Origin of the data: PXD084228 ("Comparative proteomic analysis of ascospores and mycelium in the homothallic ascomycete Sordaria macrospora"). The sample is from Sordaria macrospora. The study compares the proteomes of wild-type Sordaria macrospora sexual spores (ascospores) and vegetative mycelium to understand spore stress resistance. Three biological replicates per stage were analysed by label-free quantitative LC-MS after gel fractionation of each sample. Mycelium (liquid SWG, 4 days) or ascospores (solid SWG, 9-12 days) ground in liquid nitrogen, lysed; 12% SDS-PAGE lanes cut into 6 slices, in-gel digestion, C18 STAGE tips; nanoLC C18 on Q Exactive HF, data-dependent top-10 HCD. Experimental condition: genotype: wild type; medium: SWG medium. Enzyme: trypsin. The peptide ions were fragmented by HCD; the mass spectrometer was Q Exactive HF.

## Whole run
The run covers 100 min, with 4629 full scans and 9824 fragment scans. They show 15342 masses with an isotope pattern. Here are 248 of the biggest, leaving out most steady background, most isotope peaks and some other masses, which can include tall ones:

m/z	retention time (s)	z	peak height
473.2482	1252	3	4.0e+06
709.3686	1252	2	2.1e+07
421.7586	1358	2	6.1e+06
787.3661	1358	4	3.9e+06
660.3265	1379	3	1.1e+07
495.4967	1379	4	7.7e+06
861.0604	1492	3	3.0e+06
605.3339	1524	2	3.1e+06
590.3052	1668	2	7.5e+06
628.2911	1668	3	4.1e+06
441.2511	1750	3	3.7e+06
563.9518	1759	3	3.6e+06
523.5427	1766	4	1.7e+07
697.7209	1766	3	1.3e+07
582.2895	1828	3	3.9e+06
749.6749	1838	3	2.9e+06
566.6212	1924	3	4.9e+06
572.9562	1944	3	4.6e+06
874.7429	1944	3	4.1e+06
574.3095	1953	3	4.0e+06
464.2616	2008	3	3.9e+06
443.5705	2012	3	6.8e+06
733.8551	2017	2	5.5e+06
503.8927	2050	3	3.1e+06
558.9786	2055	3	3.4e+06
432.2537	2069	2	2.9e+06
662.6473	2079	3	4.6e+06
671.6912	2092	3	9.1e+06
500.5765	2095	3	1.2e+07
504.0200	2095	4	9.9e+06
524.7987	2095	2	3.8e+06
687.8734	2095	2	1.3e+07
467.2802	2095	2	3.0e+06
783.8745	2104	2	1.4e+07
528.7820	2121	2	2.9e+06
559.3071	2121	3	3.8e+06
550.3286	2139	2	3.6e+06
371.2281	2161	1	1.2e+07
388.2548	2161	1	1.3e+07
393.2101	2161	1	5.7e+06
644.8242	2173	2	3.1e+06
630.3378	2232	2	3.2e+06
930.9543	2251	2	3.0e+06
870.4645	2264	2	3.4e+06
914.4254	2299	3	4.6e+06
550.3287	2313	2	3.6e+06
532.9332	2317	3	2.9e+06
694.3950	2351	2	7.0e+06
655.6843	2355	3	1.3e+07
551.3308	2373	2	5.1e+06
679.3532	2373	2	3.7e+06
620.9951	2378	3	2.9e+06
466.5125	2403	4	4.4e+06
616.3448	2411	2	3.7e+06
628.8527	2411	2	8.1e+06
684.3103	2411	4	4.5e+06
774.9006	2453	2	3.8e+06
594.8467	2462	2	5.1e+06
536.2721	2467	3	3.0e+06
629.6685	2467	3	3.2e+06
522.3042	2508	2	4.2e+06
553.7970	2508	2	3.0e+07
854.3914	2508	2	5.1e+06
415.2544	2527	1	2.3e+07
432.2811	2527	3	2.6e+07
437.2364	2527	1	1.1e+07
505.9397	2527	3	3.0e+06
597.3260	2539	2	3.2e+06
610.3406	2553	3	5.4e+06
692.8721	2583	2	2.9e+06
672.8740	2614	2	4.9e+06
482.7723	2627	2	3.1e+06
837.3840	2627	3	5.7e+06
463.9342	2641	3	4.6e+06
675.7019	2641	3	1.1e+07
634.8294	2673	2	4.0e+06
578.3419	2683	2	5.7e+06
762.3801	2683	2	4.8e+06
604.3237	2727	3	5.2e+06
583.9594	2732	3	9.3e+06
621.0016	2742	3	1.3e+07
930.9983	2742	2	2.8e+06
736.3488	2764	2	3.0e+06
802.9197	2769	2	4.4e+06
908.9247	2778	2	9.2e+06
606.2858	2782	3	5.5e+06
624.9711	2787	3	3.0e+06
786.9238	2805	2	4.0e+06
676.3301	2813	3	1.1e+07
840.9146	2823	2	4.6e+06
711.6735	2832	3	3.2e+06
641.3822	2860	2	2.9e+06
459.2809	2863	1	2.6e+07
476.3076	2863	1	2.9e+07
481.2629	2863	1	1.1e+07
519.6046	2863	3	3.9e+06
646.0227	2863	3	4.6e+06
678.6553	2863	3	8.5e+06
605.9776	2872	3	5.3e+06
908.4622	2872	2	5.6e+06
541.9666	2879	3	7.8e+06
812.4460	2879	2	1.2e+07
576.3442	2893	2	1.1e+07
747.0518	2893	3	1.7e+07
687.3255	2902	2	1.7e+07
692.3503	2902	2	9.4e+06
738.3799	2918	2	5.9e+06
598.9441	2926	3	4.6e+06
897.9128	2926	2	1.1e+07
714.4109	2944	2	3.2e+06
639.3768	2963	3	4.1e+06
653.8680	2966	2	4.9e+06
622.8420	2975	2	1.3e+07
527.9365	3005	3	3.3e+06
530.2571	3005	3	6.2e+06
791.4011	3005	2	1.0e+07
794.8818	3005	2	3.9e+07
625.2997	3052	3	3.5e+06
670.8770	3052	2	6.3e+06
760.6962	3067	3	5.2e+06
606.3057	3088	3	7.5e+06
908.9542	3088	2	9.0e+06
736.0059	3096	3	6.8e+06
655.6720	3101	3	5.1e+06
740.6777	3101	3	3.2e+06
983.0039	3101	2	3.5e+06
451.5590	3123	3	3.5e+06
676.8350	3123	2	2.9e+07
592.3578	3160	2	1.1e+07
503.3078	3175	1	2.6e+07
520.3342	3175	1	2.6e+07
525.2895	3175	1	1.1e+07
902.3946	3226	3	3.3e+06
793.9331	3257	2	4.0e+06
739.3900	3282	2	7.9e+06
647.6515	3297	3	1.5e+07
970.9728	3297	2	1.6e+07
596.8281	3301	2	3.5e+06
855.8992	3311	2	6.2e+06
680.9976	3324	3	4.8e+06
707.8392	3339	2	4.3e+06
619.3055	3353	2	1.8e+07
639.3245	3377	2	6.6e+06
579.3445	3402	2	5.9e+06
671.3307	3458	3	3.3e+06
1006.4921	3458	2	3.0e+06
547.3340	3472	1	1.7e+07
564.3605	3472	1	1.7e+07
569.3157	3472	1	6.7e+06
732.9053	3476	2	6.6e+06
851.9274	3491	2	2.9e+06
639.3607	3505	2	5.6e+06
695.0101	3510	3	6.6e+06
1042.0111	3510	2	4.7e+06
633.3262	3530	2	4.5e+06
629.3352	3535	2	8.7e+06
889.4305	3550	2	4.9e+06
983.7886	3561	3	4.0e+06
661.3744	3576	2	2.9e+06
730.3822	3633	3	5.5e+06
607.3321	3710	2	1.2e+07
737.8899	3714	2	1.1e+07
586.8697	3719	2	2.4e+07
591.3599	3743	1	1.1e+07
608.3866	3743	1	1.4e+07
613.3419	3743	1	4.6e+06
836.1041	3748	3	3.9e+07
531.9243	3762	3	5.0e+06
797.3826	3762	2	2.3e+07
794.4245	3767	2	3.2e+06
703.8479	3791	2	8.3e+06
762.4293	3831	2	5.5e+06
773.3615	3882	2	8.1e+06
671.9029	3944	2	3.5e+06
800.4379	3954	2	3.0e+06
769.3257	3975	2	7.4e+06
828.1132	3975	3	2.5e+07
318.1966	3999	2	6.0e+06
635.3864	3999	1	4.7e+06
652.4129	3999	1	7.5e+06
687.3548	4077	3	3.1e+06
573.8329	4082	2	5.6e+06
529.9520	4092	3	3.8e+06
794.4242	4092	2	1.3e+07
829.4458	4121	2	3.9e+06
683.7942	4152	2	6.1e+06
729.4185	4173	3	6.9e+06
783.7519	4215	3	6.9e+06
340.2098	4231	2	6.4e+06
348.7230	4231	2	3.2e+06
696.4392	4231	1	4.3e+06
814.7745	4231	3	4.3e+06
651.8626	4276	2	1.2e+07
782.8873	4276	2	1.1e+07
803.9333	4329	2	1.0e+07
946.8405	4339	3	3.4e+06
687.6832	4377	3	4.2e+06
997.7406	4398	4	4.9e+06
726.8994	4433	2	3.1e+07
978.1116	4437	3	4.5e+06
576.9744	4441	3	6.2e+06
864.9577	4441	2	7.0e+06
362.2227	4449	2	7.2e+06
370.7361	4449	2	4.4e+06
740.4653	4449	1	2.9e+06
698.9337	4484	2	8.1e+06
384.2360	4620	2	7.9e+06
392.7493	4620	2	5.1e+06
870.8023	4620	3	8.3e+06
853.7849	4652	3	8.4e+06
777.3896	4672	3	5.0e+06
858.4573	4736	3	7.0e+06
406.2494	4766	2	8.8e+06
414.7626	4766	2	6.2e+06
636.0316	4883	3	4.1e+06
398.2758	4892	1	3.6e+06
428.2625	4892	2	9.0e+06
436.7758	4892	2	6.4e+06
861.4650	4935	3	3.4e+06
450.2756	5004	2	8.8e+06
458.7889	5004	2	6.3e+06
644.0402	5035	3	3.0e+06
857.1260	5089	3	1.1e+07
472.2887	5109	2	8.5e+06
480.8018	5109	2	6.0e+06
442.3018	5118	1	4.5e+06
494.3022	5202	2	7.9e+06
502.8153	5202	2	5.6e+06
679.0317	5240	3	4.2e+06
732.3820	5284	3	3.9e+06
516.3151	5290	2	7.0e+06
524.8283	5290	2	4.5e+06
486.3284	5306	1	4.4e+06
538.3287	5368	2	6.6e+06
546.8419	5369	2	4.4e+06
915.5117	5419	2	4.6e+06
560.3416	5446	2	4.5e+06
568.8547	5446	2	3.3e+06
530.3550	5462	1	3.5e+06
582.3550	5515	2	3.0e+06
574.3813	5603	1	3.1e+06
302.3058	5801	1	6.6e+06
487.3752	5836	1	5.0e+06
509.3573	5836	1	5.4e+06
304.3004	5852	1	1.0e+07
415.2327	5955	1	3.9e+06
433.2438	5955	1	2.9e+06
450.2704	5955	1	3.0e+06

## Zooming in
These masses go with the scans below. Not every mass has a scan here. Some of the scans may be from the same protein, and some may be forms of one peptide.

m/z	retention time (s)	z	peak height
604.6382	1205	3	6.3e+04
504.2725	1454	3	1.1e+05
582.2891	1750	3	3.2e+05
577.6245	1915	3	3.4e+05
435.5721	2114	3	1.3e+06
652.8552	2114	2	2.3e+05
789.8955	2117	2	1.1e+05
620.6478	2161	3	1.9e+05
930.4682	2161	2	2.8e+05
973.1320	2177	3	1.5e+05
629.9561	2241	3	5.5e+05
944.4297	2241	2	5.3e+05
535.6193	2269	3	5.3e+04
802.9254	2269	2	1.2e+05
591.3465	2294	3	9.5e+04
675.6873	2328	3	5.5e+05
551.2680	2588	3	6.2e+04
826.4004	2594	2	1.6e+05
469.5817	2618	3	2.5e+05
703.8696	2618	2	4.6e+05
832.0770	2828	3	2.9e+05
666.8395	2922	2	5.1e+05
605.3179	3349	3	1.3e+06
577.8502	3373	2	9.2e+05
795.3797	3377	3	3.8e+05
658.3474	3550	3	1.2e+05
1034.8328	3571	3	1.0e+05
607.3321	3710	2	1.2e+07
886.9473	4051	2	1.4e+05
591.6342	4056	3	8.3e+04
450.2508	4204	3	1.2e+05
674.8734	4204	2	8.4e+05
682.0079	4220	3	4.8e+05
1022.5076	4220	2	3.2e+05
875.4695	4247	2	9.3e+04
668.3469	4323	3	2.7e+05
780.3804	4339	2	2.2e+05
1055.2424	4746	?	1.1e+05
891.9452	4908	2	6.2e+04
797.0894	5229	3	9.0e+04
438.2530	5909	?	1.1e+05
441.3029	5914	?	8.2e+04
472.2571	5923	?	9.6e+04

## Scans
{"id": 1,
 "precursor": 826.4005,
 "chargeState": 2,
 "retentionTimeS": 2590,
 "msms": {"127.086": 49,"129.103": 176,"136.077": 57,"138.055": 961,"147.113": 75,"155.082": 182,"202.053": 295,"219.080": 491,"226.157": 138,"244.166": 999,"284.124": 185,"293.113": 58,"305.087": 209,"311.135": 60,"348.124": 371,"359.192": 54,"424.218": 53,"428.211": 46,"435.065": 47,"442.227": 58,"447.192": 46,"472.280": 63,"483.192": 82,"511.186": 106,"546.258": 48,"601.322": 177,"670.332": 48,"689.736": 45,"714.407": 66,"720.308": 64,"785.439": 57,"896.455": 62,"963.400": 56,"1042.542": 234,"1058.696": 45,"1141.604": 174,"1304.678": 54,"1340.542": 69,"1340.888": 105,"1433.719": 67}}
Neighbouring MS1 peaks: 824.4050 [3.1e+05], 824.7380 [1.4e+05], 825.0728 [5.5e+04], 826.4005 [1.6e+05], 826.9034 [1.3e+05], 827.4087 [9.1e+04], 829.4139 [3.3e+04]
Peaks accounted for: 129.10 (y1-H2O) | 136.08 (immonium Y) | 147.11 (y1) | 155.08 (b2-CH4SO) | 219.08 (b2) | 226.16 (y2-H2O) | 244.17 (y2) | 284.12 (b3-CH4SO) | 293.11 (int EY) | 348.12 (b3) | 359.19 (y3) | 472.28 (y4) | 483.19 (a4) | 511.19 (b4) | 546.26 (b5-CH4SO) | 601.32 (y5) | 714.41 (y6) | 785.44 (y7) | 1042.54 (y9) | 1141.60 (y10) | 1304.68 (y11) | 1433.72 (y12)
Putative IDs:
1. AM(ox)EYVEQAIELDPK (very high)

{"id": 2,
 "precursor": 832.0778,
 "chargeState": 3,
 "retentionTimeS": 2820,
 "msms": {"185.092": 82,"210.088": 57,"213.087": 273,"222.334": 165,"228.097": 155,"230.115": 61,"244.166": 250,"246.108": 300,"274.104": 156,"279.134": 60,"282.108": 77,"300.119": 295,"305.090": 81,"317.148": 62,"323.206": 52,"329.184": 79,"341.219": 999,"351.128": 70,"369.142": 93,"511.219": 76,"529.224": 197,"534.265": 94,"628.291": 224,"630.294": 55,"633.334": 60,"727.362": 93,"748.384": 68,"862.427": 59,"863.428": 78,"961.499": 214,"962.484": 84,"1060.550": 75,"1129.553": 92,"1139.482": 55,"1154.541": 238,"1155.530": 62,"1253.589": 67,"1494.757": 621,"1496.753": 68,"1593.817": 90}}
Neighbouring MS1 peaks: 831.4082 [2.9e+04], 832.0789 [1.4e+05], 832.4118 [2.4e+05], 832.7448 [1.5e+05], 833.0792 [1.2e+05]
Peaks accounted for: 185.09 (int SP) | 213.09 (int PD) | 230.12 (int SAA) | 244.17 (y2) | 246.11 (a3) | 274.10 (b3) | 282.11 (int SPD-H2O) | 300.12 (int SPD) | 317.15 (int SSAA) | 323.21 (y3-H2O) | 329.18 (int SAAV) | 341.22 (y3) | 529.22 (int PDSSAA) | 534.27 (int PEAHV) | 633.33 (int PEAHVV) | 862.43 (y7) | 961.50 (y8) | 1060.55 (y9) | 1494.76 (y13) | 1593.82 (y14)
Putative IDs:
1. (ac)-SGSPDSSAAVVPEAHVVETYQPPK (high)

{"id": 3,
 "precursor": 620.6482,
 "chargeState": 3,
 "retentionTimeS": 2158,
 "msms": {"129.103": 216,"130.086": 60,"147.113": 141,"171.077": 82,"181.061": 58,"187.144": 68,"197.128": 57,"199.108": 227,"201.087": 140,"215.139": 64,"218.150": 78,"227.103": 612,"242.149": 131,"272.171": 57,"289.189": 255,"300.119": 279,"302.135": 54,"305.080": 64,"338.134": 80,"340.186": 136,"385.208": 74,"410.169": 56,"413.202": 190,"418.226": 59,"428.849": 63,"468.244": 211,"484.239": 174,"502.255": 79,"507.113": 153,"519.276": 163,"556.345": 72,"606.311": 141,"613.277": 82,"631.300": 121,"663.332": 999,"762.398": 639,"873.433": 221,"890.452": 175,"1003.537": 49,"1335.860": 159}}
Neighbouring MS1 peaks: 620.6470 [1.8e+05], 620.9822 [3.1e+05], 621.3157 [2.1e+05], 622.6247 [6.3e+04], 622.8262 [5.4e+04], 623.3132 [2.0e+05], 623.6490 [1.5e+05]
Peaks accounted for: 129.10 (y1-H2O) | 130.09 (y1-NH3) | 147.11 (y1) | 187.14 (int TL-CO) | 197.13 (int TL-H2O) | 199.11 (int EP-CO) | 201.09 (int AE) | 215.14 (int TL) | 218.15 (y2) | 227.10 (int EP) | 242.15 (int LQ) | 289.19 (y3) | 300.12 (b3-H2O) | 302.14 (int TEA) | 340.19 (int PEL) | 413.20 (b4-H2O) | 418.23 (y4) | 468.24 (int PELQ) | 484.24 (b5-H2O) | 502.26 (b5) | 519.28 (y5) | 606.31 (y6) | 613.28 (b6-H2O) | 631.30 (b6) | 663.33 (y7) | 762.40 (y8) | 873.43 (y9-NH3) | 890.45 (y9) | 1003.54 (y10)
Putative IDs:
1. ESTLAEPELQVGSTEAAK (very high)

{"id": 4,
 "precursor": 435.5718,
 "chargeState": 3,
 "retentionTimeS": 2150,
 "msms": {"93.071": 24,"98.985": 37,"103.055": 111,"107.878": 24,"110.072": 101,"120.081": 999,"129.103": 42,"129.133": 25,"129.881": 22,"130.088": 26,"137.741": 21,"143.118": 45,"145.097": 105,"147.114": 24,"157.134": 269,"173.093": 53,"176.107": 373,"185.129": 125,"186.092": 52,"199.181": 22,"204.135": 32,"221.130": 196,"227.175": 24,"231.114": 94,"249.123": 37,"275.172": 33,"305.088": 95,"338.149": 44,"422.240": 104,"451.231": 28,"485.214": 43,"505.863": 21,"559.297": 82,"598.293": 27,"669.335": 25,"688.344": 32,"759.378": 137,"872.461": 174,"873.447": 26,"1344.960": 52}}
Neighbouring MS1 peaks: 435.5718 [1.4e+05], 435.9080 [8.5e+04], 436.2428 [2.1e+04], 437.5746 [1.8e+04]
Peaks accounted for: 110.07 (immonium H) | 120.08 (immonium F) | 129.10 (y1-H2O) | 130.09 (y1-NH3) | 145.10 (int TA-CO) | 147.11 (y1) | 157.13 (int AI-CO) | 173.09 (int TA) | 185.13 (int AI) | 199.18 (int IL-CO) | 204.14 (y2) | 221.13 (a2) | 227.18 (int IL) | 231.11 (b2-H2O) | 249.12 (b2) | 275.17 (y3) | 422.24 (y4) | 451.23 (int LAEH) | 485.21 (int AEHF) | 559.30 (y5) | 688.34 (y6) | 759.38 (y7) | 872.46 (y8)
Putative IDs:
1. FTAILAEHFAGK (very high)

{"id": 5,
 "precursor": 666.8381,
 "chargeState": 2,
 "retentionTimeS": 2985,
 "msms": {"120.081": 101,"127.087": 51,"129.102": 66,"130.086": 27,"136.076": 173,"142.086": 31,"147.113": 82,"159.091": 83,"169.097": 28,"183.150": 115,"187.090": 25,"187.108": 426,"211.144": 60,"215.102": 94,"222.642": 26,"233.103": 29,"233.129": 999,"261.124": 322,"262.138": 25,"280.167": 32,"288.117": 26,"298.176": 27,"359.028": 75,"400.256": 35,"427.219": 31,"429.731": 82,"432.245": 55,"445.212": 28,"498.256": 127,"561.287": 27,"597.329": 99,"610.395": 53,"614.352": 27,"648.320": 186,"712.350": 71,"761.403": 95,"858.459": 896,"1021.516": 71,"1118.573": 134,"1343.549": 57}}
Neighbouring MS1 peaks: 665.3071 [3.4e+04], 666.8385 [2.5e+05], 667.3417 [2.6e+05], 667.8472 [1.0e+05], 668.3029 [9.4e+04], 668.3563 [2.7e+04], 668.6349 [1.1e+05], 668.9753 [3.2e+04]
Peaks accounted for: 129.10 (y1-H2O) | 130.09 (y1-NH3) | 136.08 (immonium Y) | 147.11 (y1) | 183.15 (int PL-CO) | 187.11 (a2) | 211.14 (int PL) | 215.10 (b2) | 233.13 (int PY-CO) | 261.12 (int PY) | 262.14 (y2) | 280.17 (int PLS-H2O) | 288.12 (int SEA) | 298.18 (int PLS) | 427.22 (int PLSE) | 429.73 (y8²⁺) | 432.25 (y4) | 498.26 (int PLSEA) | 561.29 (y5) | 648.32 (y6) | 761.40 (y7) | 858.46 (y8) | 1021.52 (y9) | 1118.57 (y10)
Putative IDs:
1. DVPYPLSEAVDK (very high)

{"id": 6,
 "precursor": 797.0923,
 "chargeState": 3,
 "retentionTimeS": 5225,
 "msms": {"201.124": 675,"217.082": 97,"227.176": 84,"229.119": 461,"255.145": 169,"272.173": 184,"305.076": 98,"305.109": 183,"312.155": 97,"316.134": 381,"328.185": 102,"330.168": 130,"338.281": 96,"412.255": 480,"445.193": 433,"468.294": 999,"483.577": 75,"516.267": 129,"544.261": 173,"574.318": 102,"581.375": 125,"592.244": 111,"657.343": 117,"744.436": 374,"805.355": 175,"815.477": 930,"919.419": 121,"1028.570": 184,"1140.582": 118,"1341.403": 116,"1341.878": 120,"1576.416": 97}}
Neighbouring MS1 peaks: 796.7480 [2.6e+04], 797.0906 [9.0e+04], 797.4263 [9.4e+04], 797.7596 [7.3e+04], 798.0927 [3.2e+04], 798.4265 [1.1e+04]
Peaks accounted for: 201.12 (a2) | 217.08 (int TD) | 227.18 (int II) | 229.12 (b2) | 255.15 (y2-NH3) | 272.17 (y2) | 312.16 (b3-H2O) | 316.13 (int PAM(ox)) | 328.19 (int DVI) | 330.17 (b3) | 445.19 (b4) | 468.29 (y4) | 516.27 (a5) | 544.26 (b5) | 581.38 (y5) | 592.24 (int PAM(ox)FE) | 657.34 (b6) | 744.44 (y6) | 815.48 (y7) | 1028.57 (y9) | 1140.58 (y10-NH3)
Putative IDs:
1. DLTDVIIPAM(ox)FENVAYIPVPR (very high)

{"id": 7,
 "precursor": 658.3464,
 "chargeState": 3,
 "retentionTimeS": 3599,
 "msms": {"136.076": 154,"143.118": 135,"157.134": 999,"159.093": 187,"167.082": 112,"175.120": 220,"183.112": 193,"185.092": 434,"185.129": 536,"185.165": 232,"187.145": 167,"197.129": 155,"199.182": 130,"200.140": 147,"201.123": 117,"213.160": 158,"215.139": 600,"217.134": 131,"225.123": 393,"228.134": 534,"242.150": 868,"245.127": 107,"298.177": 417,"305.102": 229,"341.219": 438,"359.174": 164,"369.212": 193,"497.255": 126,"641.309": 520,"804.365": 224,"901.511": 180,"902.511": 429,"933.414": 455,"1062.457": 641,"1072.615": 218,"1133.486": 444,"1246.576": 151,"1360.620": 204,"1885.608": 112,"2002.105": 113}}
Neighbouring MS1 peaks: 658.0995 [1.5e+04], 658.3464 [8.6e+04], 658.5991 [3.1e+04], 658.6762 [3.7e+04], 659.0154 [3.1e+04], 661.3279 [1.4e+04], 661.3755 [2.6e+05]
Peaks accounted for: 136.08 (immonium Y) | 157.13 (a2) | 175.12 (y1) | 185.13 (b2) | 187.15 (int IT-CO) | 197.13 (int IT-H2O) | 200.14 (int LN-CO) | 215.14 (int IT) | 228.13 (int LN) | 341.22 (int LLN) | 369.21 (b4-H2O) | 497.26 (y4) | 641.31 (y6) | 804.37 (y7) | 933.41 (y8) | 1062.46 (y9) | 1133.49 (y10) | 1246.58 (y11) | 1360.62 (y12)
Putative IDs:
1. AITTLLNLAEEYGSHANR (very high)

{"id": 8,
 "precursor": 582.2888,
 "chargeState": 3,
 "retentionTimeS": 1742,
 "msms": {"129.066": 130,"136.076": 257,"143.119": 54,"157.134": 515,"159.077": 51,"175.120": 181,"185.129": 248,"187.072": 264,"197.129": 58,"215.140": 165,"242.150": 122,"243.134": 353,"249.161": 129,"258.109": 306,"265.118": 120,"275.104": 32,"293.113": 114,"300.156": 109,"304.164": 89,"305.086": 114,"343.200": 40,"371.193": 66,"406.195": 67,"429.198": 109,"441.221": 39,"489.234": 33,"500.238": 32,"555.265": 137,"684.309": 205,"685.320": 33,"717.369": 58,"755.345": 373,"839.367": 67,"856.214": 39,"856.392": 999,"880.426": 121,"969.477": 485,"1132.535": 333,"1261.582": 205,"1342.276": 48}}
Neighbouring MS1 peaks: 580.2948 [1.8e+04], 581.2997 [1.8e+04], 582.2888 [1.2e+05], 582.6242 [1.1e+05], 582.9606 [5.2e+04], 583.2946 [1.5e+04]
Peaks accounted for: 129.07 (int AG) | 136.08 (immonium Y) | 157.13 (a2) | 159.08 (int GE-CO) | 175.12 (y1) | 185.13 (b2) | 187.07 (int GE) | 197.13 (int IT-H2O) | 215.14 (int IT) | 242.15 (b3) | 243.13 (int EI) | 258.11 (int AGE) | 265.12 (int EY-CO) | 275.10 (int EY-H2O) | 293.11 (int EY) | 300.16 (int GEI) | 304.16 (y2) | 343.20 (a4) | 371.19 (b4) | 406.20 (int IEY) | 429.20 (int GEIE) | 441.22 (y3) | 555.27 (y4) | 684.31 (y5) | 755.35 (y6) | 839.37 (y7-NH3) | 856.39 (y7) | 969.48 (y8) | 1132.54 (y9) | 1261.58 (y10)
Putative IDs:
1. IAGEIEYITAENHER (very high)

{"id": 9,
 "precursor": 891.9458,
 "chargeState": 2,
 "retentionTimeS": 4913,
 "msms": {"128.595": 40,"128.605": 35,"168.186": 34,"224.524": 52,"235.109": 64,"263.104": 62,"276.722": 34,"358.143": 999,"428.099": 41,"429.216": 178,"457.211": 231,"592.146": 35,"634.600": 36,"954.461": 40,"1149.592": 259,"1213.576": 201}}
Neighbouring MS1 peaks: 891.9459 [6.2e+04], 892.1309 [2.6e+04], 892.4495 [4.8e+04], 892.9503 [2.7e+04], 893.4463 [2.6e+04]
Peaks accounted for: 235.11 (int YA) | 358.14 (b3) | 429.22 (a4) | 457.21 (b4) | 1149.59 (y11-CH4SO) | 1213.58 (y11)
Putative IDs:
1. (pyro)-QVM(ox)VIPVGM(ox)GFLDYAK (low)

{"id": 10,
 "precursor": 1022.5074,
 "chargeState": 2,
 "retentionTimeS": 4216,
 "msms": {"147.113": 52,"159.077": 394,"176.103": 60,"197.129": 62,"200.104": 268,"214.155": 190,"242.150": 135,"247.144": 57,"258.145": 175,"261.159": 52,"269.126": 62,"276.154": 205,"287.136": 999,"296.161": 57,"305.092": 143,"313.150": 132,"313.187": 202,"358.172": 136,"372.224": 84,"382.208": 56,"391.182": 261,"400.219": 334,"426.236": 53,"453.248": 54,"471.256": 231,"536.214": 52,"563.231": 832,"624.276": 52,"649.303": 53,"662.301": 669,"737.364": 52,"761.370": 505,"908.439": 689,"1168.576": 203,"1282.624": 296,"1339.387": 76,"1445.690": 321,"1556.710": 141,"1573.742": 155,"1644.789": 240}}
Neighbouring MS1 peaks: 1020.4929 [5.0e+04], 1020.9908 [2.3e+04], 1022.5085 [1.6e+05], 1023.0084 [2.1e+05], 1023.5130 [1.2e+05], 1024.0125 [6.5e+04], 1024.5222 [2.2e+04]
Peaks accounted for: 147.11 (y1) | 159.08 (b2) | 200.10 (int AQ) | 214.16 (int QL-CO) | 242.15 (int QL) | 247.14 (int FV) | 258.15 (y2-H2O) | 261.16 (int FI) | 269.13 (b3-H2O) | 276.15 (y2) | 287.14 (b3) | 313.19 (int AQL) | 372.22 (a4) | 382.21 (b4-H2O) | 391.18 (y3) | 400.22 (b4) | 453.25 (b5-H2O) | 471.26 (b5) | 563.23 (y5) | 662.30 (y6) | 761.37 (y7) | 908.44 (y8) | 1168.58 (y10) | 1282.62 (y11) | 1445.69 (y12) | 1556.71 (y13-NH3) | 1573.74 (y13) | 1644.79 (y14)
Putative IDs:
1. SAQLAQYNFIFVVGDDEK (very high)

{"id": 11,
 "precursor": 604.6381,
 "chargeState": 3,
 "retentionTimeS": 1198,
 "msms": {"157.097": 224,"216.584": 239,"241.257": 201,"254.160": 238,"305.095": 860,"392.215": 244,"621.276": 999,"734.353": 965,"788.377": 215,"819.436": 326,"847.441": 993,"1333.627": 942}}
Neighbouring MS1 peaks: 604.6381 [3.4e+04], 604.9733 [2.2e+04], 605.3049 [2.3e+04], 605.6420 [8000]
Peaks accounted for: 254.16 (b2) | 392.22 (y4) | 621.28 (b5) | 734.35 (b6) | 788.38 (y8-CH4SO) | 847.44 (b7)
Putative IDs:
1. RPHDDILITM(ox)PDGSTK (high)

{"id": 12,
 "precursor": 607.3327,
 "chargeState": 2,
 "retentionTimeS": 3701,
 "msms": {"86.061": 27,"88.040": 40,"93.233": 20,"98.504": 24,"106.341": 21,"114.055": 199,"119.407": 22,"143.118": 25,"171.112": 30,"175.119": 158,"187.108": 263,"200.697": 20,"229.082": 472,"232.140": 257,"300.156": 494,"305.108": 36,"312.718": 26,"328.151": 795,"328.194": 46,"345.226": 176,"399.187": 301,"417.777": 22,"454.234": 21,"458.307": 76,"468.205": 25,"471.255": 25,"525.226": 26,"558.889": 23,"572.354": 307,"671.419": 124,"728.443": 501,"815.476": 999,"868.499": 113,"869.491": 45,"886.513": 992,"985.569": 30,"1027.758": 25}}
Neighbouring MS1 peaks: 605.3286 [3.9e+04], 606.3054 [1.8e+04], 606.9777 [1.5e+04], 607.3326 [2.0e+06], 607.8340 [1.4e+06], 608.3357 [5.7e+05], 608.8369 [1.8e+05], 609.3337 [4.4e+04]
Peaks accounted for: none made
Putative IDs: none found

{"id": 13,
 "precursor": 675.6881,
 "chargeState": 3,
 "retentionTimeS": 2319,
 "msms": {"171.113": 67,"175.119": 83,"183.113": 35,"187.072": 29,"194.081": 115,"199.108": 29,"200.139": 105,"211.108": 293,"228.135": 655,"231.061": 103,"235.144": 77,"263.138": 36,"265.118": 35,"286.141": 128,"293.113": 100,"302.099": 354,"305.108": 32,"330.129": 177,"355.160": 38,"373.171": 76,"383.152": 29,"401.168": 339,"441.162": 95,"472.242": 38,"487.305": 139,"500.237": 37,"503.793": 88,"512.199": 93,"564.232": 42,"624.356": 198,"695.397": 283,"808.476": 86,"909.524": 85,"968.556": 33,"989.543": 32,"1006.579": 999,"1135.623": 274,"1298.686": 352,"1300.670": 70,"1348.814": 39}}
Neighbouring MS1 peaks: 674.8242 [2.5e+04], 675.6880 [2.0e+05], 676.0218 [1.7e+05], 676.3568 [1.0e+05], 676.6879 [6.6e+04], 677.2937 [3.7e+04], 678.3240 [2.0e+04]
Peaks accounted for: 171.11 (int AV) | 175.12 (y1) | 187.07 (int DA) | 199.11 (int PT) | 200.14 (a2) | 211.11 (b2-NH3) | 228.14 (b2) | 231.06 (int DD) | 235.14 (int VY-CO) | 263.14 (int VY) | 265.12 (int YE-CO) | 286.14 (int DAV) | 293.11 (int YE) | 302.10 (int DDA) | 330.13 (int VDD) | 401.17 (int VDDA) | 487.31 (y4) | 503.79 (y9²⁺) | 624.36 (y5) | 695.40 (y6) | 808.48 (y7) | 909.52 (y8) | 989.54 (y9-NH3) | 1006.58 (y9) | 1135.62 (y10) | 1298.69 (y11)
Putative IDs:
1. VQVDDAVYEPTIAHAQLR (very high)

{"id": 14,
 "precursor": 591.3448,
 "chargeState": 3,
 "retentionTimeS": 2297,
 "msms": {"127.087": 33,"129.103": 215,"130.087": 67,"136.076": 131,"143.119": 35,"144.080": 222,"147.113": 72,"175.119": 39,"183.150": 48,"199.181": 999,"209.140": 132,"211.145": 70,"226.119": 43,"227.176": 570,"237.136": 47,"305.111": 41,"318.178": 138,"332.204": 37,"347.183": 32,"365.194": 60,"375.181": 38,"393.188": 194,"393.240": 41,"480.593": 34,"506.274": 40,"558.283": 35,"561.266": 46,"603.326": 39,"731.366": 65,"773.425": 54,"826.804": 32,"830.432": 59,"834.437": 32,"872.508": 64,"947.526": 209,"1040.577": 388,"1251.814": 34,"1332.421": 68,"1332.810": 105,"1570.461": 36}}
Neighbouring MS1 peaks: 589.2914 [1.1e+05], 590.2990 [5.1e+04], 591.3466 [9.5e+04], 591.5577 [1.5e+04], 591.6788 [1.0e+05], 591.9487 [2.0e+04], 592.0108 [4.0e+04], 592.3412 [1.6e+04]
Peaks accounted for: 129.10 (y1-H2O) | 130.09 (y1-NH3) | 147.11 (y1) | 183.15 (int LP-CO) | 199.18 (a2) | 211.15 (int LP) | 227.18 (b2) | 318.18 (y3) | 393.19 (int PGTH) | 561.27 (y5) | 603.33 (int PGTHPI) | 731.37 (y7) | 773.43 (y15²⁺) | 830.43 (y8) | 1040.58 (y10)
Putative IDs:
1. LILPGTHPIVAVQDGNK (high)

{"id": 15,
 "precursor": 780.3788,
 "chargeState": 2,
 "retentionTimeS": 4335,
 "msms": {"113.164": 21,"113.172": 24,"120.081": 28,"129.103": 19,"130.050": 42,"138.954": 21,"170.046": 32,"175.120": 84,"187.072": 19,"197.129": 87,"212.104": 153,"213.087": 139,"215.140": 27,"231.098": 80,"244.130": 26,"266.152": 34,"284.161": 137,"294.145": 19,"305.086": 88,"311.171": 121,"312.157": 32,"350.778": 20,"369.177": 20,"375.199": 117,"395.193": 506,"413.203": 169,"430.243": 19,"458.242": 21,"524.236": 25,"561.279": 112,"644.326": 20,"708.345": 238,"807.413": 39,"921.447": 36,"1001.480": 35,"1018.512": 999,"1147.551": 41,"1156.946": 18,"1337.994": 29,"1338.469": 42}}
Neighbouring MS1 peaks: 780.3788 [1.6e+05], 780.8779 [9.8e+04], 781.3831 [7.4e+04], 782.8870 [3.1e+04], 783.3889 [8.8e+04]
Peaks accounted for: 120.08 (immonium F) | 175.12 (y1) | 197.13 (int IT-H2O) | 212.10 (int PN) | 213.09 (int TE-H2O) | 215.14 (int IT) | 231.10 (int TE) | 284.16 (a3) | 294.15 (b3-H2O) | 311.17 (int PNV) | 312.16 (b3) | 375.20 (y3) | 395.19 (b4-H2O) | 413.20 (b4) | 458.24 (int PNVF) | 524.24 (b5-H2O) | 561.28 (y4) | 708.35 (y5) | 807.41 (y6) | 921.45 (y7) | 1001.48 (y8-NH3) | 1018.51 (y8) | 1147.55 (y9)
Putative IDs:
1. (pyro)-QSITEPNVFWAER (very high)

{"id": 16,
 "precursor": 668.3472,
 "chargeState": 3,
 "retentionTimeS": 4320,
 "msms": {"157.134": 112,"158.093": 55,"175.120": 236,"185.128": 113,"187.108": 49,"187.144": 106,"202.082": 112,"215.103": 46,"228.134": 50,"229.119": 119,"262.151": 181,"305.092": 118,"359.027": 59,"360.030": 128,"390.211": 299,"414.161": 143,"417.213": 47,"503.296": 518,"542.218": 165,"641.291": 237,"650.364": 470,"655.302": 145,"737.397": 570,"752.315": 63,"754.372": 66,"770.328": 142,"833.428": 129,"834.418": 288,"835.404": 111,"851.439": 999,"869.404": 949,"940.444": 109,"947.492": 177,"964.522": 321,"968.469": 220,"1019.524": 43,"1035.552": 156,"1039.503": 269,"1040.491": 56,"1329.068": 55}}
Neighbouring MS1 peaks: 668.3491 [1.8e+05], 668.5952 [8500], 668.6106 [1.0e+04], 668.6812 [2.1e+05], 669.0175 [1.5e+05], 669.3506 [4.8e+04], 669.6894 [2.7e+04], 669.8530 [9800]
Peaks accounted for: 157.13 (int AL-CO) | 158.09 (y1-NH3) | 175.12 (y1) | 185.13 (int AL) | 187.11 (int DV-CO) | 202.08 (int SN) | 215.10 (int DV) | 228.13 (int LN) | 229.12 (int ID) | 262.15 (y2) | 390.21 (y3) | 414.16 (int PSND) | 417.21 (y7-H2O²⁺) | 503.30 (y4) | 542.22 (int PSNDQ) | 641.29 (b6) | 650.36 (y5) | 655.30 (int PSNDQI) | 737.40 (y6) | 754.37 (b7) | 833.43 (y7-H2O) | 834.42 (y7-NH3) | 851.44 (y7) | 869.40 (b8) | 947.49 (y8-NH3) | 964.52 (y8) | 968.47 (b9) | 1035.55 (y9) | 1039.50 (b10)
Putative IDs:
1. VPSNDQIDVALNSFLQSR (very high)

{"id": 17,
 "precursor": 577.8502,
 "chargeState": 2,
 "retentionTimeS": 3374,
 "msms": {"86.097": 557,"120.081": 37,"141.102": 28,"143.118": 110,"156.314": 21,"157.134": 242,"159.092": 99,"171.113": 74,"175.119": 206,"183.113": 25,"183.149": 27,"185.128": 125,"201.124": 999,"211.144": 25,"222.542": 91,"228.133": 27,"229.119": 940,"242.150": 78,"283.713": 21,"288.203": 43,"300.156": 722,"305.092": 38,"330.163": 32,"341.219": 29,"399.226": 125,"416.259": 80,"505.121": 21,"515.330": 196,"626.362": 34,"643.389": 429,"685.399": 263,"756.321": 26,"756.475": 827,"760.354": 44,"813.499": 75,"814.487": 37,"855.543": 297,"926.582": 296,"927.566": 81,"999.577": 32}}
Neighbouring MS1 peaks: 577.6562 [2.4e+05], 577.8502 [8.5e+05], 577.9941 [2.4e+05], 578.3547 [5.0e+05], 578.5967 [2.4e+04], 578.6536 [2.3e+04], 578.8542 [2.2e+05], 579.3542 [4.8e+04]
Peaks accounted for: 86.10 (immonium L/I) | 143.12 (int AV-CO) | 157.13 (int LA-CO) | 171.11 (int AV) | 175.12 (y1) | 185.13 (int LA) | 201.12 (a2) | 228.13 (int QV) | 229.12 (b2) | 242.15 (int LQ) | 288.20 (y2) | 300.16 (b3) | 341.22 (int VLQ) | 399.23 (b4) | 416.26 (y3) | 515.33 (y4) | 626.36 (y5-NH3) | 643.39 (y5) | 756.48 (y6) | 855.54 (y7) | 926.58 (y8)
Putative IDs:
1. DLAVLQVQIR (very high)

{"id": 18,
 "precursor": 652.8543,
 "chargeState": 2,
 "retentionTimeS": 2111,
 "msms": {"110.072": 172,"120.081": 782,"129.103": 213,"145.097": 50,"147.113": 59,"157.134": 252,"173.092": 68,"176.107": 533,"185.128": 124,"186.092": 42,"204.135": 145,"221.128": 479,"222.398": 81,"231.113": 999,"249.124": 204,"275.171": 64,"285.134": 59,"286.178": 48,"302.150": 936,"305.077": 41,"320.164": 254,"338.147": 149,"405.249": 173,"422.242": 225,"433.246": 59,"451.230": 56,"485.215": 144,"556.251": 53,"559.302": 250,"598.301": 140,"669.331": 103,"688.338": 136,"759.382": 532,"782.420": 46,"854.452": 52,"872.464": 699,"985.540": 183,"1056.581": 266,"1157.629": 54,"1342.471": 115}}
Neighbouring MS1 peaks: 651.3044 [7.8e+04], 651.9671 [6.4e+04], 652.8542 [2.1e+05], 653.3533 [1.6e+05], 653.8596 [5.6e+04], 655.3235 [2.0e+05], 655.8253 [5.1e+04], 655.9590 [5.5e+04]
Same neutral mass as scan 4, in a different charge state. Recurring here: that scan's y1, y2, y3, y4, y5, y6, y7 and y8.
Peaks accounted for: 110.07 (immonium H) | 120.08 (immonium F) | 129.10 (y1-H2O) | 145.10 (int TA-CO) | 147.11 (y1) | 157.13 (int AI-CO) | 173.09 (int TA) | 185.13 (int AI) | 204.14 (y2) | 221.13 (a2) | 231.11 (b2-H2O) | 249.12 (b2) | 275.17 (y3) | 285.13 (int HF) | 286.18 (int TAI) | 302.15 (b3-H2O) | 320.16 (b3) | 338.15 (int AEH) | 405.25 (a4) | 422.24 (y4) | 433.25 (b4) | 451.23 (int LAEH) | 485.22 (int AEHF) | 559.30 (y5) | 688.34 (y6) | 759.38 (y7) | 854.45 (y8-H2O) | 872.46 (y8) | 985.54 (y9) | 1056.58 (y10) | 1157.63 (y11)
Putative IDs:
1. FTAILAEHFAGK (very high)

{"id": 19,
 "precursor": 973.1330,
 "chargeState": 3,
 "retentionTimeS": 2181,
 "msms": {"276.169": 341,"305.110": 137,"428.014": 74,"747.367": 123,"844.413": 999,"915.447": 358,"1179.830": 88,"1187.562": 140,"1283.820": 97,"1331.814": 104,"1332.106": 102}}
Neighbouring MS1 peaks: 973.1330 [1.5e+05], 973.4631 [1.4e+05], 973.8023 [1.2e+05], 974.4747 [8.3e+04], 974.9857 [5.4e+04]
Peaks accounted for: 276.17 (y2) | 747.37 (y7) | 844.41 (y8) | 915.45 (y9) | 1187.56 (y12)
Putative IDs:
1. TGN(deam)GPVSANALTGTASTGATGSQAPPATSDTR (low)
2. TGNGPVSAN(deam)ALTGTASTGATGSQAPPATSDTR (very low)

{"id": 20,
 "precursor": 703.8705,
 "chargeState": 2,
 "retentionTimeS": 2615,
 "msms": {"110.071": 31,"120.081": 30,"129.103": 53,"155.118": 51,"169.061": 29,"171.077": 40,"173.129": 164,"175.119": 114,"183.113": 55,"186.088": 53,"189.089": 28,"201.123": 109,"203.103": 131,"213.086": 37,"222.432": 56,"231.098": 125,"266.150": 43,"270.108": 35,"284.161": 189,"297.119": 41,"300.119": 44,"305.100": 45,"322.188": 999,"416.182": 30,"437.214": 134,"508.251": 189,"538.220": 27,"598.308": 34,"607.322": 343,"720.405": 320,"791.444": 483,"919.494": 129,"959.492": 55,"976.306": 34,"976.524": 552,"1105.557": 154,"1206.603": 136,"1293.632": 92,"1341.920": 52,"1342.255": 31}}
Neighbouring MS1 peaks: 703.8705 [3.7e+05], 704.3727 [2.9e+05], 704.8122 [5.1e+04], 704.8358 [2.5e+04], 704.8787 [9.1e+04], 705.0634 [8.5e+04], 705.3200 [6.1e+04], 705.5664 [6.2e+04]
Peaks accounted for: 120.08 (immonium F) | 173.13 (a2) | 175.12 (y1) | 183.11 (b2-H2O) | 186.09 (int GQ) | 201.12 (b2) | 203.10 (int TE-CO) | 213.09 (int TE-H2O) | 231.10 (int TE) | 284.16 (b3-H2O) | 322.19 (y2) | 437.21 (y3) | 508.25 (y4) | 607.32 (y5) | 720.41 (y6) | 791.44 (y7) | 919.49 (y8) | 959.49 (y9-NH3) | 976.52 (y9) | 1105.56 (y10) | 1206.60 (y11) | 1293.63 (y12)
Putative IDs:
1. LSTEGQALVADFR (very high)

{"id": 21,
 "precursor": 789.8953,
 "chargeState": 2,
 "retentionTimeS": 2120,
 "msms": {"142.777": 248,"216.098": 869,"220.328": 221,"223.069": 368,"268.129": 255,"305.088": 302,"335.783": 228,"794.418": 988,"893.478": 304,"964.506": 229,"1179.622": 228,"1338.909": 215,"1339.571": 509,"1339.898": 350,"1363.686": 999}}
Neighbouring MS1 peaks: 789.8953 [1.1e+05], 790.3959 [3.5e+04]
Peaks accounted for: 216.10 (b2) | 794.42 (y7) | 893.48 (y8) | 964.51 (y9) | 1179.62 (y11) | 1363.69 (y13)
Putative IDs:
1. SQPSTNAVSASNLFR (high)

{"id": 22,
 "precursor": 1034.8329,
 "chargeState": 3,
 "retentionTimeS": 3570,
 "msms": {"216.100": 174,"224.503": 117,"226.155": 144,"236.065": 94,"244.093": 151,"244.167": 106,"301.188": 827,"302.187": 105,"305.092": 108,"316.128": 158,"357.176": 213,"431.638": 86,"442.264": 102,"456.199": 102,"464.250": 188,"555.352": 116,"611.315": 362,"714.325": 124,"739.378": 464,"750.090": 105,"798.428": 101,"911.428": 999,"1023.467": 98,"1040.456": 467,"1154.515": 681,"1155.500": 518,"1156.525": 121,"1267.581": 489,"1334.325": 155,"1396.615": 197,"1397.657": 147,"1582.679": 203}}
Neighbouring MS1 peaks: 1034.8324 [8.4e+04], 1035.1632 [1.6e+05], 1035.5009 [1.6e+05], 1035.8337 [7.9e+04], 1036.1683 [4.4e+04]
Peaks accounted for: 216.10 (int TGG) | 226.16 (y2-H2O) | 244.09 (int NE) | 244.17 (y2) | 301.19 (y3) | 316.13 (int WE) | 357.18 (int LNE) | 442.26 (b4) | 464.25 (y4) | 555.35 (b5) | 611.32 (y5) | 739.38 (y7) | 798.43 (b7) | 911.43 (y9) | 1040.46 (y10) | 1154.52 (y11) | 1267.58 (y12) | 1396.62 (y13)
Putative IDs:
1. LKEALNEFTASTGGTWELNEGDGAFYGPK (high)

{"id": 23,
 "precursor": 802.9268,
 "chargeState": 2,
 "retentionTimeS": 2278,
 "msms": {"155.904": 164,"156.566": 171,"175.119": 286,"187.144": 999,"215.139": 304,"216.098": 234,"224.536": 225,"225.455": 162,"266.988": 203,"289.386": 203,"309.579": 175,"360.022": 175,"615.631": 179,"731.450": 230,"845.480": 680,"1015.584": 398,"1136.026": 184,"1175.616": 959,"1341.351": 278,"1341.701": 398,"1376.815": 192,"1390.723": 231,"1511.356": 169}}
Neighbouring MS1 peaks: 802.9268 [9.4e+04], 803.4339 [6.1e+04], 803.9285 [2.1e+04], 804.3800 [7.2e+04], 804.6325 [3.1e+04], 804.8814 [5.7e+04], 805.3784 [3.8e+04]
Peaks accounted for: 175.12 (y1) | 187.14 (a2) | 215.14 (b2) | 216.10 (int SQ) | 731.45 (y7) | 845.48 (y8) | 1015.58 (y10) | 1175.62 (y11) | 1390.72 (y13)
Putative IDs:
1. TLSQC(cam)GINSGSIVLR (high)

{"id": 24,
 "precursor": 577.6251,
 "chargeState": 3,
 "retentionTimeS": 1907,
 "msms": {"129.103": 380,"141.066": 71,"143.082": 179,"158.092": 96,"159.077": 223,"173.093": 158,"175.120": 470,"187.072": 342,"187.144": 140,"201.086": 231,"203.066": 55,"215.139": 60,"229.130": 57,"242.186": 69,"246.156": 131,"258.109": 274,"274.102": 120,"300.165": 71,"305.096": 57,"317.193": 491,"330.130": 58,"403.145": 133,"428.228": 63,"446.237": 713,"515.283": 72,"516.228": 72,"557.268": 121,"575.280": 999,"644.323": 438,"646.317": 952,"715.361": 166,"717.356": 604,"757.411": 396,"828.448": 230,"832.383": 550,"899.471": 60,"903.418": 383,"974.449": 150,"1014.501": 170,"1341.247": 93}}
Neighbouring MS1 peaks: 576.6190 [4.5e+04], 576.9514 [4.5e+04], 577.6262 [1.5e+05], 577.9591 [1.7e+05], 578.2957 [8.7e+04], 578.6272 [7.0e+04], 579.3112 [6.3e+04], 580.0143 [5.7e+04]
Peaks accounted for: 143.08 (int AA) | 158.09 (y1-NH3) | 159.08 (int DA-CO) | 173.09 (int AE-CO) | 175.12 (y1) | 187.07 (int DA) | 201.09 (int AE) | 203.07 (int SD) | 229.13 (y2-NH3) | 242.19 (b2) | 246.16 (y2) | 258.11 (int AAD) | 274.10 (int SDA) | 300.17 (y3-NH3) | 317.19 (y3) | 330.13 (int AEE) | 403.15 (int SDAE) | 428.23 (y4-H2O) | 446.24 (y4) | 515.28 (b5) | 557.27 (y5-H2O) | 575.28 (y5) | 644.32 (b6) | 646.32 (y6) | 717.36 (y7) | 757.41 (b7) | 828.45 (b8) | 832.38 (y8) | 903.42 (y9) | 974.45 (y10)
Putative IDs:
1. LKSDAELAADAAEEAAR (very high)

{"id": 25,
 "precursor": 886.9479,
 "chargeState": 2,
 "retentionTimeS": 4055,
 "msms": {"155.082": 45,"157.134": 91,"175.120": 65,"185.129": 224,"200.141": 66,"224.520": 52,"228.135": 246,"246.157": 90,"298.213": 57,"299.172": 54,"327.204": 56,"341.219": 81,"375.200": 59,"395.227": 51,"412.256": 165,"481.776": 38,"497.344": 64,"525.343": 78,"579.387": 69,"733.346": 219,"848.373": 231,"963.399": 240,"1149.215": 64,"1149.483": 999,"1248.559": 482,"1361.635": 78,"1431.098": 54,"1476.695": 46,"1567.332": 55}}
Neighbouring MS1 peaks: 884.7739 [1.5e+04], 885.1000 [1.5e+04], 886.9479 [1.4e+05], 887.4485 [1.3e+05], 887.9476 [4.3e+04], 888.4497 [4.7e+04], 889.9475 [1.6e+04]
Peaks accounted for: 157.13 (a2) | 175.12 (y1) | 185.13 (b2) | 200.14 (int LN-CO) | 228.14 (int LN) | 246.16 (y2) | 298.21 (b3) | 327.20 (int NLV) | 341.22 (int LLN) | 375.20 (y3) | 395.23 (b4-NH3) | 412.26 (b4) | 497.34 (a5) | 525.34 (b5) | 733.35 (y7) | 848.37 (y8) | 963.40 (y9) | 1149.48 (y10) | 1248.56 (y11) | 1361.64 (y12)
Putative IDs:
1. ALLNLVWDDAASEEAR (very high)

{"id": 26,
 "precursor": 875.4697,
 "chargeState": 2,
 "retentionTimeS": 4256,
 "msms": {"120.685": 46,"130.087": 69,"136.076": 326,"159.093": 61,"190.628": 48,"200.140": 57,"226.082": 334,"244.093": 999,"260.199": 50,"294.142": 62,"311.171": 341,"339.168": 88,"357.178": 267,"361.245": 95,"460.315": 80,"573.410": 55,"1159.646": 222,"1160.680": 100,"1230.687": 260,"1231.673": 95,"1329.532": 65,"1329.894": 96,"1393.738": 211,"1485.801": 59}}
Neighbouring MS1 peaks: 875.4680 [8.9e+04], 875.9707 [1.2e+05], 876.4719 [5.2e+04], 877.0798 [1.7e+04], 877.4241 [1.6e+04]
Peaks accounted for: 130.09 (y1-NH3) | 136.08 (immonium Y) | 226.08 (b2-H2O) | 244.09 (b2) | 260.20 (y2) | 339.17 (b3-H2O) | 357.18 (b3) | 361.25 (y3) | 460.32 (y4) | 1159.65 (y11) | 1230.69 (y12) | 1393.74 (y13)
Putative IDs:
1. ENIYAN(deam)GLSDVIVTLK (moderate)

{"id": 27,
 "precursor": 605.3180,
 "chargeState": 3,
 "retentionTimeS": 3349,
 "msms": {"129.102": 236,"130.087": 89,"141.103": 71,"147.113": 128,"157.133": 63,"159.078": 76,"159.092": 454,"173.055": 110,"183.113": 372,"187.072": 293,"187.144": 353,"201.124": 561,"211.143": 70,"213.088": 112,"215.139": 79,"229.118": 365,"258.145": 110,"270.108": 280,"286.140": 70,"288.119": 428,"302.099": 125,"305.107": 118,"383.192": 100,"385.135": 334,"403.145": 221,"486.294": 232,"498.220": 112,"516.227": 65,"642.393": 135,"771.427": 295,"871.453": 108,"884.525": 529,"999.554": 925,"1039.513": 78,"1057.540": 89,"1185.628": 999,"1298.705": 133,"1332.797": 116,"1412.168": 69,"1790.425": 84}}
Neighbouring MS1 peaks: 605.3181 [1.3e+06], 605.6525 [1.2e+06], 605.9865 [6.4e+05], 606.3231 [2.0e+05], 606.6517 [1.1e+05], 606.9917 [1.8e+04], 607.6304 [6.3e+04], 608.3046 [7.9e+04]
Peaks accounted for: 129.10 (y1-H2O) | 130.09 (y1-NH3) | 147.11 (y1) | 159.08 (int GE-CO) | 159.09 (immonium W) | 173.06 (int DG) | 187.07 (int GE) | 187.14 (int TL-CO) | 201.12 (a2) | 211.14 (int PL) | 215.14 (int TL) | 229.12 (b2) | 258.15 (a3) | 270.11 (int GET-H2O) | 286.14 (b3) | 288.12 (int GET) | 302.10 (int DGE) | 403.15 (int DGET) | 486.29 (y4) | 498.22 (b5-H2O) | 516.23 (b5) | 642.39 (y5) | 771.43 (y6) | 884.53 (y7) | 999.55 (y8) | 1185.63 (y9) | 1298.71 (y10)
Putative IDs:
1. IDGETLWDLERPLEK (very high)

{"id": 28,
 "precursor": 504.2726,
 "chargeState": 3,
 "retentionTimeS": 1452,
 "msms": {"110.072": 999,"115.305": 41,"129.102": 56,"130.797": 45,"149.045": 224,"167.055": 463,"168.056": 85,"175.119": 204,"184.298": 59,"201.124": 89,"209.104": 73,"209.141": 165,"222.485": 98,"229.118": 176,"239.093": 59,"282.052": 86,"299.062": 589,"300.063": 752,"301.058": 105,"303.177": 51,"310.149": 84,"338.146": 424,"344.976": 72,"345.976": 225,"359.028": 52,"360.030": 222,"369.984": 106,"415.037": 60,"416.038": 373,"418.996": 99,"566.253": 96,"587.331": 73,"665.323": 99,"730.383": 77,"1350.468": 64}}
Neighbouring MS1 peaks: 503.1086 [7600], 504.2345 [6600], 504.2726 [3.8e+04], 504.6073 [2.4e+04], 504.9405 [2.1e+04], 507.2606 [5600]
Peaks accounted for: 110.07 (immonium H) | 175.12 (y1) | 310.15 (a3) | 338.15 (b3) | 566.25 (b5) | 587.33 (y10²⁺) | 665.32 (b6) | 730.38 (y6-NH3)
Putative IDs:
1. (ac)-SAHVEVVSTDLRR (high)

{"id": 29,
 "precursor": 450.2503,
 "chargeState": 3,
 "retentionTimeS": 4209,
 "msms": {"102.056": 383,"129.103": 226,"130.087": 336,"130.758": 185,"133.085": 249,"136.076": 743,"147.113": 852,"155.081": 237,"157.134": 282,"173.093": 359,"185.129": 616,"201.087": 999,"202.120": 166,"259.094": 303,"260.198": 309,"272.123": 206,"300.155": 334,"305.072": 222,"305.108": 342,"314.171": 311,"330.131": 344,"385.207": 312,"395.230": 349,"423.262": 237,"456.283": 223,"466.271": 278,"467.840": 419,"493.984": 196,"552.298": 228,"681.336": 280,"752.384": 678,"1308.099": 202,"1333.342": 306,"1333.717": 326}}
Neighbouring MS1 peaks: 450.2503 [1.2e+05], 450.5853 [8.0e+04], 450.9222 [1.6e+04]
Peaks accounted for: 102.06 (a1) | 129.10 (y1-H2O) | 130.09 (y1-NH3) | 136.08 (immonium Y) | 147.11 (y1) | 157.13 (int LA-CO) | 173.09 (a2) | 185.13 (int LA) | 201.09 (b2) | 259.09 (int EE) | 260.20 (y2) | 300.16 (b3) | 314.17 (int LAE) | 330.13 (int AEE) | 385.21 (int ALAE) | 395.23 (b4-H2O) | 423.26 (y3) | 466.27 (b5-H2O) | 552.30 (y4) | 681.34 (y5) | 752.38 (y6)
Putative IDs:
1. EAVLALAEEYLK (very high)

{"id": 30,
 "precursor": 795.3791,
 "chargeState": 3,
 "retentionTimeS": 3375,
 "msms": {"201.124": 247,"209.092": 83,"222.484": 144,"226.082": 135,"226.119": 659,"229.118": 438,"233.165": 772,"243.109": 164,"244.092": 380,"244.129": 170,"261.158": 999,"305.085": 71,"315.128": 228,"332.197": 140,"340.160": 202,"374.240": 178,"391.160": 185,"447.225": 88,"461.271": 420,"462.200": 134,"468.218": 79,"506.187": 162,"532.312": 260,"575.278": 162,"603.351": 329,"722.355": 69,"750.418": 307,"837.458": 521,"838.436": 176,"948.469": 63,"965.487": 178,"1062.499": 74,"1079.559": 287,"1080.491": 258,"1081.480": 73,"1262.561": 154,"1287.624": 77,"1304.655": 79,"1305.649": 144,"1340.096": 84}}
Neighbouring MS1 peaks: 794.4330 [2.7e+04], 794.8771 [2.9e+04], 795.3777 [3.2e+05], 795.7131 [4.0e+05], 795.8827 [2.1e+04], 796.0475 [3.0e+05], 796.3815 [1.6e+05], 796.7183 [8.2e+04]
Peaks accounted for: 201.12 (int SL) | 226.12 (int PQ) | 233.17 (a2) | 243.11 (int QN) | 244.09 (int DQ) | 244.13 (y2-NH3) | 261.16 (b2) | 315.13 (int ADQ) | 332.20 (b3) | 340.16 (int PQN) | 374.24 (y3) | 391.16 (int DQF) | 447.23 (b4) | 461.27 (y4) | 462.20 (int ADQF) | 506.19 (int DQFD) | 532.31 (y5) | 575.28 (b5) | 603.35 (y6) | 722.36 (b6) | 750.42 (y7) | 837.46 (y8) | 948.47 (y9-NH3) | 965.49 (y9) | 1062.50 (y19²⁺) | 1079.56 (y10) | 1287.62 (y12-NH3) | 1304.66 (y12)
Putative IDs:
1. FLADQFDQDPQNQSFAASLNK (very high)

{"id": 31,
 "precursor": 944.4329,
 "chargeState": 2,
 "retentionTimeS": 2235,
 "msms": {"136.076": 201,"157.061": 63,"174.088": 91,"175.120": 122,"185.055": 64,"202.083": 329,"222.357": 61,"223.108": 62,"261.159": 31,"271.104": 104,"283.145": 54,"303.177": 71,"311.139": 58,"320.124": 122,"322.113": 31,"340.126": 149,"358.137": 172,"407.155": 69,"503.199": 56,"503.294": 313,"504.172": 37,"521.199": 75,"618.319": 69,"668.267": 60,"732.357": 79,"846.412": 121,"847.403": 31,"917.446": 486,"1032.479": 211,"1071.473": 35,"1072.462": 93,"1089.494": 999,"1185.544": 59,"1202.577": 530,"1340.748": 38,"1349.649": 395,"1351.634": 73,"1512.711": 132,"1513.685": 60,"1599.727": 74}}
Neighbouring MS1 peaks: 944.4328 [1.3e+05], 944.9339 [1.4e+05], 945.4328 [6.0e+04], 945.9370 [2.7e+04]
Peaks accounted for: 136.08 (immonium Y) | 174.09 (a2) | 175.12 (y1) | 185.06 (b2-NH3) | 202.08 (b2) | 261.16 (int FL) | 271.10 (b3-H2O) | 283.15 (int YF-CO) | 303.18 (y2) | 311.14 (int YF) | 358.14 (b4-H2O) | 503.29 (y4) | 521.20 (b5-H2O) | 618.32 (y5) | 668.27 (b6-H2O) | 732.36 (y6) | 846.41 (y7) | 917.45 (y8) | 1032.48 (y9) | 1071.47 (y10-H2O) | 1072.46 (y10-NH3) | 1089.49 (y10) | 1185.54 (y11-NH3) | 1202.58 (y11) | 1349.65 (y12) | 1512.71 (y13) | 1599.73 (y14)
Putative IDs:
1. NSSSYFLGDANNDSLQR (very high)

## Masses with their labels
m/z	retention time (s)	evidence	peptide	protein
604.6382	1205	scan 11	RPHDDILITM(ox)PDGSTK	threonine--tRNA ligase (A0A8S8ZFC1)
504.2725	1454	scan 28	(ac)-SAHVEVVSTDLRR	TUG ubiquitin-like domain-containing protein (A0A8S9A758)
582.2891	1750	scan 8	IAGEIEYITAENHER	type I protein arginine methyltransferase (A0A8S8ZPJ7)
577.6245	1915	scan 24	LKSDAELAADAAEEAAR	TUG ubiquitin-like domain-containing protein (A0A8S9A758)
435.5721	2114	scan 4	FTAILAEHFAGK	threonine--tRNA ligase (A0A8S8ZFC1)
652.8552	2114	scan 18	FTAILAEHFAGK	threonine--tRNA ligase (A0A8S8ZFC1)
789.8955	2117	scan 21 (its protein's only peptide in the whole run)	SQPSTNAVSASNLFR	Spermatogenesis-associated protein 20-like TRX domain-containing protein (A0A8S8ZDQ0) (rests on one peptide)
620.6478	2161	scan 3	ESTLAEPELQVGSTEAAK	TUG ubiquitin-like domain-containing protein (A0A8S9A758)
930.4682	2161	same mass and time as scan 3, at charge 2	ESTLAEPELQVGSTEAAK	TUG ubiquitin-like domain-containing protein (A0A8S9A758)
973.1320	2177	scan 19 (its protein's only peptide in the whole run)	TGN(deam)GPVSANALTGTASTGATGSQAPPATSDTR (only a guess)	Spermatogenesis-associated protein 20-like TRX domain-containing protein (A0A8S8ZDQ0), if the peptide is right (rests on one peptide)
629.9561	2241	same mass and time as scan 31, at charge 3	NSSSYFLGDANNDSLQR	threonine--tRNA ligase (A0A8S8ZFC1)
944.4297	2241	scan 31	NSSSYFLGDANNDSLQR	threonine--tRNA ligase (A0A8S8ZFC1)
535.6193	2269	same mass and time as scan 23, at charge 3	TLSQC(cam)GINSGSIVLR	TUG ubiquitin-like domain-containing protein (A0A8S9A758)
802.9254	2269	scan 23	TLSQC(cam)GINSGSIVLR	TUG ubiquitin-like domain-containing protein (A0A8S9A758)
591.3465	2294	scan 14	LILPGTHPIVAVQDGNK	TUG ubiquitin-like domain-containing protein (A0A8S9A758)
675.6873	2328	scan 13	VQVDDAVYEPTIAHAQLR	TUG ubiquitin-like domain-containing protein (A0A8S9A758)
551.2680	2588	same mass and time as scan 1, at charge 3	AM(ox)EYVEQAIELDPK	NMDA receptor-regulated protein 1 (A0A8S8ZTY5)
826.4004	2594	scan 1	AM(ox)EYVEQAIELDPK	NMDA receptor-regulated protein 1 (A0A8S8ZTY5)
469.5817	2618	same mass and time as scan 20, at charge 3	LSTEGQALVADFR	DNA ligase (A0A8S8ZKB7)
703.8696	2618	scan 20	LSTEGQALVADFR	DNA ligase (A0A8S8ZKB7)
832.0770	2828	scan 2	(ac)-SGSPDSSAAVVPEAHVVETYQPPK	Acetyl-coenzyme A synthetase (A0A8S8ZCQ0)
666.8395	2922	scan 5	DVPYPLSEAVDK	threonine--tRNA ligase (A0A8S8ZFC1)
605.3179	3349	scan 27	IDGETLWDLERPLEK	threonine--tRNA ligase (A0A8S8ZFC1)
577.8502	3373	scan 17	DLAVLQVQIR	NMDA receptor-regulated protein 1 (A0A8S8ZTY5)
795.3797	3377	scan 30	FLADQFDQDPQNQSFAASLNK	DNA ligase (A0A8S8ZKB7)
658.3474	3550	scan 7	AITTLLNLAEEYGSHANR	DNA ligase (A0A8S8ZKB7)
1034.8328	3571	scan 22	LKEALNEFTASTGGTWELNEGDGAFYGPK	threonine--tRNA ligase (A0A8S8ZFC1)
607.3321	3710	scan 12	unassigned	-
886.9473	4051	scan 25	ALLNLVWDDAASEEAR	TUG ubiquitin-like domain-containing protein (A0A8S9A758)
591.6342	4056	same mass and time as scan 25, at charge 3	ALLNLVWDDAASEEAR	TUG ubiquitin-like domain-containing protein (A0A8S9A758)
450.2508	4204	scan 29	EAVLALAEEYLK	NMDA receptor-regulated protein 1 (A0A8S8ZTY5)
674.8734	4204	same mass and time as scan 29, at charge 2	EAVLALAEEYLK	NMDA receptor-regulated protein 1 (A0A8S8ZTY5)
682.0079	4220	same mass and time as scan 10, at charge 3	SAQLAQYNFIFVVGDDEK	threonine--tRNA ligase (A0A8S8ZFC1)
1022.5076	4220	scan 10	SAQLAQYNFIFVVGDDEK	threonine--tRNA ligase (A0A8S8ZFC1)
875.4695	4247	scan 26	ENIYAN(deam)GLSDVIVTLK (uncertain)	type I protein arginine methyltransferase (A0A8S8ZPJ7), if the peptide is right
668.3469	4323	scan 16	VPSNDQIDVALNSFLQSR	DNA ligase (A0A8S8ZKB7)
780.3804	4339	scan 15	(pyro)-QSITEPNVFWAER	Acetyl-coenzyme A synthetase (A0A8S8ZCQ0)
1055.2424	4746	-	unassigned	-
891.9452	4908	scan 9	(pyro)-QVM(ox)VIPVGM(ox)GFLDYAK (uncertain)	threonine--tRNA ligase (A0A8S8ZFC1), if the peptide is right
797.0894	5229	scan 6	DLTDVIIPAM(ox)FENVAYIPVPR	DNA ligase (A0A8S8ZKB7)
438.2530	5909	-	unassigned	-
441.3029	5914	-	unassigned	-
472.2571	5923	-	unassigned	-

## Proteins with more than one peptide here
- Scans 1, 17 and 29: 3 peptides of NMDA receptor-regulated protein 1 (SMACR_03026, A0A8S8ZTY5). These scans cover residues 116-125, 339-350 and 388-401 of its 734 residues.
- Scans 2 and 15: 2 peptides of Acetyl-coenzyme A synthetase (SMACR_04207, A0A8S8ZCQ0). These scans cover residues 2-25 and 49-61 of its 667 residues.
- Scans 3, 13, 14, 23, 24, 25 and 28: 7 peptides of TUG ubiquitin-like domain-containing protein (SMACR_04581, A0A8S9A758). These scans cover residues 2-14, 160-174, 239-256, 322-339, 352-368, 417-433 and 445-460 of its 530 residues.
- Scans 4, 5, 10, 11, 18, 22, 27 and 31: 7 peptides of threonine--tRNA ligase (SMACR_03505, A0A8S8ZFC1). These scans cover residues 74-89, 118-132, 279-295, 518-546, 646-657, 709-726 and 745-756 of its 792 residues. Scan 9 may belong here too.
- Scans 6, 7, 16, 20 and 30: 5 peptides of DNA ligase (SMACR_00082, A0A8S8ZKB7). These scans cover residues 41-58, 67-79, 335-352, 466-486 and 508-528 of its 1930 residues.